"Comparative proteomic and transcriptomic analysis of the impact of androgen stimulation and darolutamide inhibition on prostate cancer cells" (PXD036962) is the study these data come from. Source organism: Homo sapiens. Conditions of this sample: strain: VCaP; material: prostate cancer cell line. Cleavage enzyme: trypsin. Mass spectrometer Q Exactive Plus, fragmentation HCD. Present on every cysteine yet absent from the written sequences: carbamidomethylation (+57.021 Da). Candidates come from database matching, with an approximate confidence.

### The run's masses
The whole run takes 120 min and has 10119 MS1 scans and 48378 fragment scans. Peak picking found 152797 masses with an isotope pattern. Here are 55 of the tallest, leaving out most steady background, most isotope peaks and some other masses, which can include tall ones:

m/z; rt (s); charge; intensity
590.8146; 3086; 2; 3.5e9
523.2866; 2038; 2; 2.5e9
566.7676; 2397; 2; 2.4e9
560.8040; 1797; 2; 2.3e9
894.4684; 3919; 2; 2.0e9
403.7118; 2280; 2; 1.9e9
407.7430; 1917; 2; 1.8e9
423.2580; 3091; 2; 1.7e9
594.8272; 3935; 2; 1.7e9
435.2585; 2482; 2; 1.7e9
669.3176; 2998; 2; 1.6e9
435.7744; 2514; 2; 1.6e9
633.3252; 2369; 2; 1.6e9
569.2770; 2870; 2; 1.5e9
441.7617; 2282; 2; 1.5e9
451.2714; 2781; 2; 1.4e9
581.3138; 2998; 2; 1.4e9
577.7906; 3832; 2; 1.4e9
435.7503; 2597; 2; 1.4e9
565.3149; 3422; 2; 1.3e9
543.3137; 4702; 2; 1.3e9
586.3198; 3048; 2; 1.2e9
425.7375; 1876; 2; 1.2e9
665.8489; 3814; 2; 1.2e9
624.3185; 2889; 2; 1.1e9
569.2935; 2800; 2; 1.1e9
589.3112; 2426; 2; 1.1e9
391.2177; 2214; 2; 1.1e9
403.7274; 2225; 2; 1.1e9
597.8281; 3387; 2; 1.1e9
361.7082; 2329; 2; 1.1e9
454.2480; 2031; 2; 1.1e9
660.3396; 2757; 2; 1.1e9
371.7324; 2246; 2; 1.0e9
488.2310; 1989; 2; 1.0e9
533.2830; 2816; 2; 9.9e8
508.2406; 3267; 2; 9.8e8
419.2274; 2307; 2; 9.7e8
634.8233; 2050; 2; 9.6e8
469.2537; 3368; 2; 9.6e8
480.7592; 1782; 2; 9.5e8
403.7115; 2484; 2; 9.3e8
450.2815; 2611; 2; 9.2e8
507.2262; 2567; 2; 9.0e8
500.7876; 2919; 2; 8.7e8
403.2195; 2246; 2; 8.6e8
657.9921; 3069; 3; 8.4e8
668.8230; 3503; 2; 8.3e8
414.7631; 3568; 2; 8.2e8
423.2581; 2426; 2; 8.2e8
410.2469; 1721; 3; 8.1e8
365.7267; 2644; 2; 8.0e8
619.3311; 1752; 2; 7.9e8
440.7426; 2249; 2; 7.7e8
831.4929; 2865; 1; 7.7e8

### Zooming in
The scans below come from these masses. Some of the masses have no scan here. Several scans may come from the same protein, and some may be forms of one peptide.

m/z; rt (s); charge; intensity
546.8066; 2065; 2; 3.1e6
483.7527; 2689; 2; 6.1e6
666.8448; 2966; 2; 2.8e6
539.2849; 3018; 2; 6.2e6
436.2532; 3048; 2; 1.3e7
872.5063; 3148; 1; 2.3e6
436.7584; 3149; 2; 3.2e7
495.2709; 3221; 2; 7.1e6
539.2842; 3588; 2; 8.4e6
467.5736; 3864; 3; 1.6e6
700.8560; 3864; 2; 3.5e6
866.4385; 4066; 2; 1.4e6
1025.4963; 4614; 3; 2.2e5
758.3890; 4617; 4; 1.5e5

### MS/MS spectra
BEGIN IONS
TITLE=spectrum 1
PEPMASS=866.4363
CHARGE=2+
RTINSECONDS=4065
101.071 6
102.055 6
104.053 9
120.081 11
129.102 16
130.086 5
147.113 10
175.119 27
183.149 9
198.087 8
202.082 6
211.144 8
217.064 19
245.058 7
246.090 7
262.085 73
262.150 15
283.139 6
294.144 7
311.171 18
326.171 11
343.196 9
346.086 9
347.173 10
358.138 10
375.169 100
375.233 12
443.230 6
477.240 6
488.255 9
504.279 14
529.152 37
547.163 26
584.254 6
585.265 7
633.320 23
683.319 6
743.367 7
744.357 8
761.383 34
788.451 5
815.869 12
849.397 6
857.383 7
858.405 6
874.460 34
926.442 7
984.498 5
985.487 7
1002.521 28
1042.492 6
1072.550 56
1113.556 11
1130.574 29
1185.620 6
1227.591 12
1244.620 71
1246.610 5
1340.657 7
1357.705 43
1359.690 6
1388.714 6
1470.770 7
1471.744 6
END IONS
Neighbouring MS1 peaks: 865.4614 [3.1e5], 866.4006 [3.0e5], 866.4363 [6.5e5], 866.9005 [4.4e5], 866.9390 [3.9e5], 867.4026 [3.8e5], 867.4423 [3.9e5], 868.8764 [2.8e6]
Rank 1: M[Oxidation]NLLNQQIQEELSR
Probability: 99%
From: Golgin subfamily B member 1 (GOLGB1, Q14789)
Assignments:
- 375.169: b_3
- 262.085: b_2
- 1244.620: y_10
- 1357.705: y_11
- 761.383: y_6
- 874.460: y_7
- 1130.574: y_9
- 1002.521: y_8
- 175.119: y_1
- 633.320: y_5
- 311.171: b_3-CH4SO
- 262.150: y_2
- 504.279: y_4
- 375.233: y_3
- 1227.591: y_10-NH3
- 1113.556: y_9-NH3
- 347.173: a_3
- 358.138: b_3-NH3
- 104.053: immonium M
- 488.255: b_4
- 198.087: b_2-CH4SO
- 744.357: y_6-NH3
- 985.487: y_8-NH3
- 585.265: b_5-NH3
- 743.367: y_6-H2O
- 245.058: b_2-NH3
- 102.055: immonium E
- 101.071: immonium Q
- 858.405: b_7
- 984.498: y_8-H2O

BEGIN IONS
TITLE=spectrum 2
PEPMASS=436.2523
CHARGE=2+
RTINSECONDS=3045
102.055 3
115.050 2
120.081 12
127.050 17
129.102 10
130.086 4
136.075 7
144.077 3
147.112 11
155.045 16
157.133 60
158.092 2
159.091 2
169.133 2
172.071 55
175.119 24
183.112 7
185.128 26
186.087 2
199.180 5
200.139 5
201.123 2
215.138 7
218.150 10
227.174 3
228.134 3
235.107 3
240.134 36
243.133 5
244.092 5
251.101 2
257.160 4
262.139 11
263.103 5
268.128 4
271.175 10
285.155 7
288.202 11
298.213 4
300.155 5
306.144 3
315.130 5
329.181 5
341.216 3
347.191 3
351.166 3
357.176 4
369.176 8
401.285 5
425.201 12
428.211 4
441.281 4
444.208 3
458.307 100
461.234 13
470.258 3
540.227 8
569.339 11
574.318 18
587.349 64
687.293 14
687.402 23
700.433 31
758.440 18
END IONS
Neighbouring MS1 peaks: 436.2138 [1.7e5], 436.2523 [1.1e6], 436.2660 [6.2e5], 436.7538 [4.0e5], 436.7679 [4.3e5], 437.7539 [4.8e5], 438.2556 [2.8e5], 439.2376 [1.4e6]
Rank 1: GNLEGIIR
Probability: 99%
From: Golgin subfamily B member 1 (GOLGB1, Q14789)
Assignments:
- 458.307: y_4
- 587.349: y_5
- 172.071: b_2
- 700.433: y_6
- 175.119: y_1
- 155.045: b_2-NH3
- 569.339: y_5-H2O
- 288.202: y_2
- 271.175: y_2-NH3
- 285.155: b_3
- 215.138: internal-LE-CO
- 243.133: internal-LE
- 199.180: internal-II-CO
- 200.139: internal-NL-CO
- 300.155: internal-LEG
- 401.285: y_3
- 257.160: a_3
- 268.128: b_3-NH3
- 357.176: internal-NLE
- 441.281: y_4-NH3
- 228.134: internal-NL
- 102.055: immonium E
- 144.077: a_2
- 227.174: internal-II
- 158.092: y_1-NH3

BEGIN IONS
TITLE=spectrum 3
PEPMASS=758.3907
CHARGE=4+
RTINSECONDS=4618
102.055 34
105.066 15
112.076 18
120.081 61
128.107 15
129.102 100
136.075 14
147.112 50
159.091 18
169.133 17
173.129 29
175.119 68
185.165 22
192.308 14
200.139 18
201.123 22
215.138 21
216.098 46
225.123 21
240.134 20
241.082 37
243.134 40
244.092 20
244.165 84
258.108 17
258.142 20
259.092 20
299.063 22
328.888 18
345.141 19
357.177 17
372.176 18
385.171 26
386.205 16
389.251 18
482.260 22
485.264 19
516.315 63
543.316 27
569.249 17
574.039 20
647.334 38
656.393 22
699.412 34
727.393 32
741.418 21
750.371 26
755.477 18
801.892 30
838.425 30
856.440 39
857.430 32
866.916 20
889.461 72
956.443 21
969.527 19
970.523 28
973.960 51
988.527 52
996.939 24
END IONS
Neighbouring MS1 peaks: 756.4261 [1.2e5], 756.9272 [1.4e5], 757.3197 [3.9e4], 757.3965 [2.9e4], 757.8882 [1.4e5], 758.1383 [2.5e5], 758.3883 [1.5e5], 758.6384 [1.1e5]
Rank 1: EIKELENLLSQEEEENIVLEEENKK picked at isotope +2
Probability: 90%
From: Golgin subfamily B member 1 (GOLGB1, Q14789)
Assignments:
- 129.102: y_1-H2O
- 889.461: y_7
- 988.527: y_8
- 973.960: y_16++
- 147.112: y_1
- 243.134: b_2
- 856.440: b_7
- 647.334: y_5
- 102.055: a_1
- 801.892: y_13++
- 838.425: b_7-H2O
- 970.523: y_8-H2O
- 482.260: b_4-H2O
- 225.123: b_2-H2O
- 215.138: a_2
- 345.141: internal-SQE
- 969.527: b_8
- 485.264: b_8++
- 372.176: internal-ELE
- 389.251: y_3
- 357.177: internal-LEN

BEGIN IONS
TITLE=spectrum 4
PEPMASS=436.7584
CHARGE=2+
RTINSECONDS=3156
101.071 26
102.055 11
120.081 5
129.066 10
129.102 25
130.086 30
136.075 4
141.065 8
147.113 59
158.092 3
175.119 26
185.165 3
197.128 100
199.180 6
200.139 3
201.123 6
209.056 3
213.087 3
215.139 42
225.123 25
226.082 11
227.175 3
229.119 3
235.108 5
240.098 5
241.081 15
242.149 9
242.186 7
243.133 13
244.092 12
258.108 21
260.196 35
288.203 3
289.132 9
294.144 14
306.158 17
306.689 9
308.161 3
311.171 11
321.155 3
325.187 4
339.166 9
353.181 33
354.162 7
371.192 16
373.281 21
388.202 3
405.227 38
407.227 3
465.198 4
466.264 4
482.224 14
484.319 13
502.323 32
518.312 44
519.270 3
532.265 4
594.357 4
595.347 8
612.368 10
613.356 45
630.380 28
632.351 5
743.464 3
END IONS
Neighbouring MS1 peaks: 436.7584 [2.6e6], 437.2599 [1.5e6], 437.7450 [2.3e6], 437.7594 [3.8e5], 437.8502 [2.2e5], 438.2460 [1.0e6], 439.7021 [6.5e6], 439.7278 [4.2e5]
Rank 1: ELQELLK
Probability: 85%
Other possibilities: EIQELLK - 15%
From: Golgin subfamily B member 1 (GOLGB1, Q14789) (or a close relative)
Assignments (first sequence):
- 147.113: y_1
- 613.356: y_5-NH3
- 215.139: a_2
- 260.196: y_2
- 353.181: b_3-H2O
- 502.323: y_4
- 130.086: y_1-NH3
- 630.380: y_5
- 101.071: immonium Q
- 129.102: y_1-H2O
- 225.123: b_2-H2O
- 258.108: internal-QE
- 373.281: y_3
- 371.192: b_3
- 482.224: b_4-H2O
- 243.133: b_2
- 102.055: a_1
- 612.368: y_5-H2O
- 242.149: internal-LQ
- 306.689: y_5-H2O++
- 354.162: b_3-NH3
- 242.186: y_2-H2O
- 199.180: internal-LL-CO
- 240.098: internal-QE-H2O
- 227.175: internal-LL
- 743.464: y_6

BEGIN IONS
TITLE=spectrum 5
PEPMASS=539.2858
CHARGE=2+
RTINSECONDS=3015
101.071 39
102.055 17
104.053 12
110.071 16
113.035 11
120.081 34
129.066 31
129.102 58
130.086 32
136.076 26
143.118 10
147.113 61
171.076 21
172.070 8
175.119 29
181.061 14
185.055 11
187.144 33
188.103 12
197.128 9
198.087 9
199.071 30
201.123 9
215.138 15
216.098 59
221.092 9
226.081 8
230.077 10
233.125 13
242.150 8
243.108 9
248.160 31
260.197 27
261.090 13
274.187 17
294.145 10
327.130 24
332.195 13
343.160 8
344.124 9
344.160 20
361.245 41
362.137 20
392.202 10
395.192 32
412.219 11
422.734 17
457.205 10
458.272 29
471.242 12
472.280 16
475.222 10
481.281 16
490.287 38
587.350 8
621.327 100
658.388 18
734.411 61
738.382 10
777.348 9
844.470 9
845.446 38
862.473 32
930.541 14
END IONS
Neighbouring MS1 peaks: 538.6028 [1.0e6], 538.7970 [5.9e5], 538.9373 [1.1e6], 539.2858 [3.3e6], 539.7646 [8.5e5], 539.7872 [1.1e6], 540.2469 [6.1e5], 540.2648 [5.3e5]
Rank 1: TNQLMETLK
Probability: 99%
From: Golgin subfamily B member 1 (GOLGB1, Q14789)
Assignments:
- 621.327: y_5
- 734.411: y_6
- 147.113: y_1
- 216.098: b_2
- 129.102: y_1-H2O
- 361.245: y_3
- 101.071: immonium Q
- 845.446: y_7-NH3
- 490.287: y_4
- 187.144: internal-TL-CO
- 130.086: y_1-NH3
- 862.473: y_7
- 199.071: b_2-NH3
- 260.197: y_2
- 327.130: b_3-NH3
- 344.160: b_3
- 362.137: internal-MET
- 102.055: immonium E
- 422.734: y_7-H2O++
- 472.280: y_4-H2O
- 215.138: internal-TL
- 261.090: internal-ME
- 188.103: a_2
- 104.053: immonium M
- 475.222: internal-LMET
- 344.124: internal-MET-H2O
- 197.128: internal-TL-H2O
- 198.087: b_2-H2O
- 243.108: internal-NQ
- 242.150: internal-QL

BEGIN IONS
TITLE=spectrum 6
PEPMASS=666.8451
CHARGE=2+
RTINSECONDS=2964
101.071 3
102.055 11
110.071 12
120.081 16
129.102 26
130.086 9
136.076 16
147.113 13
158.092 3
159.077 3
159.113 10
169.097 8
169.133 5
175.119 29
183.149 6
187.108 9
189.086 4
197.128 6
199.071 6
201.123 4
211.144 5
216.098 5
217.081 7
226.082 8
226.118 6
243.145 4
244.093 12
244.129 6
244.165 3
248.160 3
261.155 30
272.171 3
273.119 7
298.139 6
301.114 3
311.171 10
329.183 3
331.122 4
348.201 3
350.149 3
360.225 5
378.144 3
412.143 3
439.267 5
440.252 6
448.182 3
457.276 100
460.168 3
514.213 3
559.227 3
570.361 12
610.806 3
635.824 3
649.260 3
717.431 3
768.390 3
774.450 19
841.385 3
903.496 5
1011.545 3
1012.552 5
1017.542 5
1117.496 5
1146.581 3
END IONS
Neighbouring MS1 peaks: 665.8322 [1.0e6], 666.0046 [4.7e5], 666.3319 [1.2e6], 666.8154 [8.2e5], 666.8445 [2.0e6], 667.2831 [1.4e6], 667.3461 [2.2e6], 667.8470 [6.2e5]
Rank 1: VSENEGFIPVNK
Probability: 99%
From: Heparan-alpha-glucosaminide N-acetyltransferase (HGSNAT, Q68CP4)
Assignments:
- 457.276: y_4
- 261.155: y_2
- 129.102: y_1-H2O
- 774.450: y_7
- 120.081: immonium F
- 147.113: y_1
- 570.361: y_5
- 244.093: internal-EN
- 102.055: immonium E
- 311.171: internal-PVN
- 159.113: a_2
- 187.108: b_2
- 130.086: y_1-NH3
- 226.082: internal-EN-H2O
- 169.097: b_2-H2O
- 217.081: internal-SE
- 440.252: y_4-NH3
- 298.139: b_3-H2O
- 244.129: y_2-NH3
- 197.128: internal-PV
- 199.071: internal-SE-H2O
- 183.149: internal-IP-CO
- 903.496: y_8
- 439.267: y_4-H2O
- 1017.542: y_9
- 169.133: internal-PV-CO
- 216.098: internal-EN-CO
- 211.144: internal-IP
- 360.225: y_3
- 189.086: internal-SE-CO
- 331.122: internal-SEN
- 243.145: y_2-H2O
- 448.182: internal-NEGF
- 717.431: y_6
- 301.114: internal-NEG
- 460.168: internal-SENE
- 1146.581: y_10

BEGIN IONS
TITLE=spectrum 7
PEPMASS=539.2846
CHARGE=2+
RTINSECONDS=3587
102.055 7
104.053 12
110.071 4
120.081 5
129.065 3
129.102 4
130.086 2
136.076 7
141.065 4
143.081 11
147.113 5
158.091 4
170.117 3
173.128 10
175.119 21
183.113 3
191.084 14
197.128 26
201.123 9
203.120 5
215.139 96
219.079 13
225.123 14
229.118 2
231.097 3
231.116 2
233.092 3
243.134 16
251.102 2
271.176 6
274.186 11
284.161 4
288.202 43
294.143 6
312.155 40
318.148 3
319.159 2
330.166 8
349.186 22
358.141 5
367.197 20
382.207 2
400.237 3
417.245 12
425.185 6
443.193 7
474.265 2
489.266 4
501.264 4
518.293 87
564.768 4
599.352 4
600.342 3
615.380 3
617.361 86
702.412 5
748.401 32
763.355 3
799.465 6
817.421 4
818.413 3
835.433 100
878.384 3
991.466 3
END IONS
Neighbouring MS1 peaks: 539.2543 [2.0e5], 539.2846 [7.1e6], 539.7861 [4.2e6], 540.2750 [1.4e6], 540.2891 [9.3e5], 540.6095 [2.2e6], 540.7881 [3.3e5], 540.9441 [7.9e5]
Rank 1: ELSMVTELR
Probability: 99%
From: Golgin subfamily B member 1 (GOLGB1, Q14789)
Assignments:
- 835.433: y_7
- 215.139: a_2
- 518.293: y_4
- 617.361: y_5
- 288.202: y_2
- 312.155: b_3-H2O
- 748.401: y_6
- 175.119: y_1
- 243.134: b_2
- 191.084: internal-SM-CO
- 225.123: b_2-H2O
- 219.079: internal-SM
- 104.053: immonium M
- 417.245: y_3
- 173.128: internal-LS-CO
- 201.123: internal-LS
- 330.166: b_3
- 443.193: b_4-H2O
- 102.055: a_1
- 271.176: y_2-NH3
- 203.120: internal-MV-CO
- 817.421: y_7-H2O
- 501.264: y_4-NH3
- 158.091: y_1-NH3
- 599.352: y_5-H2O
- 231.097: internal-TE
- 818.413: y_7-NH3
- 183.113: internal-LS-H2O
- 318.148: internal-SMV
- 231.116: internal-MV

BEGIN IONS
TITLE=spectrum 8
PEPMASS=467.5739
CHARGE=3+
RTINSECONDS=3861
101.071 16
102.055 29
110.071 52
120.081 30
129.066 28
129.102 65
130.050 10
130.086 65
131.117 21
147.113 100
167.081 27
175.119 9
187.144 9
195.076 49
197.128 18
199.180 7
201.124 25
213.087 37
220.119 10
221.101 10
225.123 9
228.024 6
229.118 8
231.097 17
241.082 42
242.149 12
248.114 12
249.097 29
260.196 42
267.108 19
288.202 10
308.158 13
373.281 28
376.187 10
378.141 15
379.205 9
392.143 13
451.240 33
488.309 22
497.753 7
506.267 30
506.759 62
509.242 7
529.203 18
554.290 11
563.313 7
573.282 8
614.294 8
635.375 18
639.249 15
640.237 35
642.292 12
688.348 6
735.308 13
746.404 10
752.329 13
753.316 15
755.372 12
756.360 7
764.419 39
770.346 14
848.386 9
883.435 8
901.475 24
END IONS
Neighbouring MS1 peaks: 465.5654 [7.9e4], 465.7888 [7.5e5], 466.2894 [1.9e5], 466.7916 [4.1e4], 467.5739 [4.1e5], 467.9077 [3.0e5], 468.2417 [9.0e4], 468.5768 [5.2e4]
Rank 1: EELQHEFDLLK
Probability: 99%
From: Golgin subfamily B member 1 (GOLGB1, Q14789)
Assignments:
- 147.113: y_1
- 129.102: y_1-H2O
- 130.086: y_1-NH3
- 506.759: y_8-NH3++
- 110.071: immonium H
- 241.082: b_2-H2O
- 260.196: y_2
- 764.419: y_6
- 451.240: y_7++
- 506.267: y_8-H2O++
- 120.081: immonium F
- 102.055: a_1
- 249.097: internal-HE-H2O
- 373.281: y_3
- 201.124: internal-DL-CO
- 901.475: y_7
- 488.309: y_4
- 267.108: internal-HE
- 635.375: y_5
- 529.203: internal-HEFD
- 231.097: a_2
- 101.071: immonium Q
- 392.143: internal-EFD
- 242.149: internal-LQ
- 376.187: internal-FDL
- 746.404: y_6-H2O
- 379.205: internal-LQH
- 187.144: y_3++
- 229.118: internal-DL

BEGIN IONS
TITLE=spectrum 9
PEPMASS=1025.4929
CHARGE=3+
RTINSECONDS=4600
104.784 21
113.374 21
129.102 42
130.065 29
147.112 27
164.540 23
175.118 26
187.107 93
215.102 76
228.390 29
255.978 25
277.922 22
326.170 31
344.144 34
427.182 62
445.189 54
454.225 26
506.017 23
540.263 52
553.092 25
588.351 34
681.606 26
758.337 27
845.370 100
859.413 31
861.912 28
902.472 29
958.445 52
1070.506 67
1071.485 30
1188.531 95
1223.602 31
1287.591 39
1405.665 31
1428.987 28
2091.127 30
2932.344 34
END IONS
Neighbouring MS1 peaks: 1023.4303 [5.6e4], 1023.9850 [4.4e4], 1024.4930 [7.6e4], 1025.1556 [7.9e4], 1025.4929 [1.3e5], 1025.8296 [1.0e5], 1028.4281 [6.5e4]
Rank 1: DVETLQQTIEEKDQQVTEISFSM[Oxidation]TEK picked at isotope +2
Probability: 90%
From: Golgin subfamily B member 1 (GOLGB1, Q14789)
Assignments:
- 845.370: y_7
- 1188.531: y_10
- 187.107: a_2
- 215.102: b_2
- 1070.506: y_18-H2O++
- 427.182: b_4-H2O
- 445.189: b_4
- 958.445: y_8
- 540.263: b_5-H2O
- 129.102: y_1-H2O
- 1287.591: y_11
- 344.144: b_3
- 1223.602: y_11-CH4SO
- 758.337: y_6
- 147.112: y_1

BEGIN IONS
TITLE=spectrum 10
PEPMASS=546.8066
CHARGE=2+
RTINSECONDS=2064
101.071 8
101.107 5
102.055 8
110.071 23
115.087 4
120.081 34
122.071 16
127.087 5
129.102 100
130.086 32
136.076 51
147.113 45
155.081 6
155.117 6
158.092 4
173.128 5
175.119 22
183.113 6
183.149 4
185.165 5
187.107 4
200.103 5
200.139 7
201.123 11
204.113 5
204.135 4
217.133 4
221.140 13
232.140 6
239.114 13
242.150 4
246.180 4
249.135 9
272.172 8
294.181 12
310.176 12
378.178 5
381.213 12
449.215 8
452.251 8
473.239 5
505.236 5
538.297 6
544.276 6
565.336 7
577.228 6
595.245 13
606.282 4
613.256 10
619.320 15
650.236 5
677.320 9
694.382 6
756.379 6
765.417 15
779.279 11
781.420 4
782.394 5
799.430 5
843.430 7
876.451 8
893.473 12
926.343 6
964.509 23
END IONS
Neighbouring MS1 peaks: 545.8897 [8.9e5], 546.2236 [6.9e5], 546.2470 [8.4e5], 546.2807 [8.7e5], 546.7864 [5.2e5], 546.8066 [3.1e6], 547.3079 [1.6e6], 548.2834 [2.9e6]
Rank 1: KAQAELASFK
Probability: 99%
From: Golgin subfamily B member 1 (GOLGB1, Q14789)
Assignments:
- 129.102: y_1-H2O
- 147.113: y_1
- 120.081: immonium F
- 130.086: y_1-NH3
- 964.509: y_9
- 765.417: y_7
- 381.213: y_3
- 294.181: y_2
- 893.473: y_8
- 452.251: y_4
- 102.055: immonium E
- 876.451: y_8-NH3
- 101.071: immonium Q
- 565.336: y_5
- 200.139: b_2
- 694.382: y_6
- 183.113: b_2-NH3
- 538.297: prec-NH3++
- 799.430: b_8
- 101.107: a_1
- 781.420: b_8-H2O

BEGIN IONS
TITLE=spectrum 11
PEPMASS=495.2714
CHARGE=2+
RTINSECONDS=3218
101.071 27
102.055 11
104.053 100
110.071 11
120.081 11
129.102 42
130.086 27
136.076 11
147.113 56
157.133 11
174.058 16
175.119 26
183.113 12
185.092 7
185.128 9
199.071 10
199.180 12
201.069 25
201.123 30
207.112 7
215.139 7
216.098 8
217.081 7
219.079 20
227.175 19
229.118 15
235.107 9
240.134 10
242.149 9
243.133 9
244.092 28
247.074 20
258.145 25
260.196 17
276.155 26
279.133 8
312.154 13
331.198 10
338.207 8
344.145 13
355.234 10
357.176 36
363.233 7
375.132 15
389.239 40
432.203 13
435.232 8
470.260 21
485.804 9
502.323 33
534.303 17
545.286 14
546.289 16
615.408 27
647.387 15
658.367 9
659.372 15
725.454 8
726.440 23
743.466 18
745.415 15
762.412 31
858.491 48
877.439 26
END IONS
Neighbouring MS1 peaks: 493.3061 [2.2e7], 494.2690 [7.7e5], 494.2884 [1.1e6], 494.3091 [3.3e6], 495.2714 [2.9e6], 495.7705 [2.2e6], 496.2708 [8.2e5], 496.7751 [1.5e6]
Rank 1: MDQLLLEK
Probability: 99%
From: Golgin subfamily B member 1 (GOLGB1, Q14789)
Assignments:
- 104.053: immonium M
- 147.113: y_1
- 858.491: y_7
- 129.102: y_1-H2O
- 389.239: y_3
- 357.176: internal-DQL
- 502.323: y_4
- 244.092: internal-DQ
- 101.071: immonium Q
- 615.408: y_5
- 130.086: y_1-NH3
- 276.155: y_2
- 258.145: y_2-H2O
- 726.440: y_6-NH3
- 470.260: internal-DQLL
- 247.074: b_2
- 219.079: a_2
- 227.175: internal-LL
- 743.466: y_6
- 375.132: b_3
- 199.180: internal-LL-CO
- 102.055: immonium E
- 355.234: internal-QLL
- 242.149: internal-QL
- 243.133: internal-LE
- 216.098: internal-DQ-CO
- 725.454: y_6-H2O
- 215.139: internal-LE-CO
- 363.233: y_6-H2O++

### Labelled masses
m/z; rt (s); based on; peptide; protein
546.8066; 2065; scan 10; KAQAELASFK; GOLGB1
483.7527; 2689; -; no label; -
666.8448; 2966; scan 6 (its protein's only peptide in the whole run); VSENEGFIPVNK; HGSNAT (rests on one peptide)
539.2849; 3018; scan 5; TNQLMETLK; GOLGB1
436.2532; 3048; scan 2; GNLEGIIR; GOLGB1
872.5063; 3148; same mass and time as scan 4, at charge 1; ELQELLK; GOLGB1 (or a close relative)
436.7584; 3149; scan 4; ELQELLK; GOLGB1 (or a close relative)
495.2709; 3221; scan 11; MDQLLLEK; GOLGB1
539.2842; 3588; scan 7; ELSMVTELR; GOLGB1
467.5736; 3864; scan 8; EELQHEFDLLK; GOLGB1
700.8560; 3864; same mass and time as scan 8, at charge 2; EELQHEFDLLK; GOLGB1
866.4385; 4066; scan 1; M[Oxidation]NLLNQQIQEELSR; GOLGB1
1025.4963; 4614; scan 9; DVETLQQTIEEKDQQVTEISFSM[Oxidation]TEK picked at isotope +2; GOLGB1
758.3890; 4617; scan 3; EIKELENLLSQEEEENIVLEEENKK picked at isotope +2; GOLGB1

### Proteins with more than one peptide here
- Scans 1, 2, 3, 4, 5, 7, 8, 9, 10 and 11: 10 peptides of Golgin subfamily B member 1 (GOLGB1, Q14789). These scans cover residues 755-763, 878-885, 888-913, 975-985, 1894-1907, 2009-2015, 2072-2081, 2336-2343, 2409-2433 and 2438-2446 of its 3259 residues. 1 of the peptides could also come from a close relative.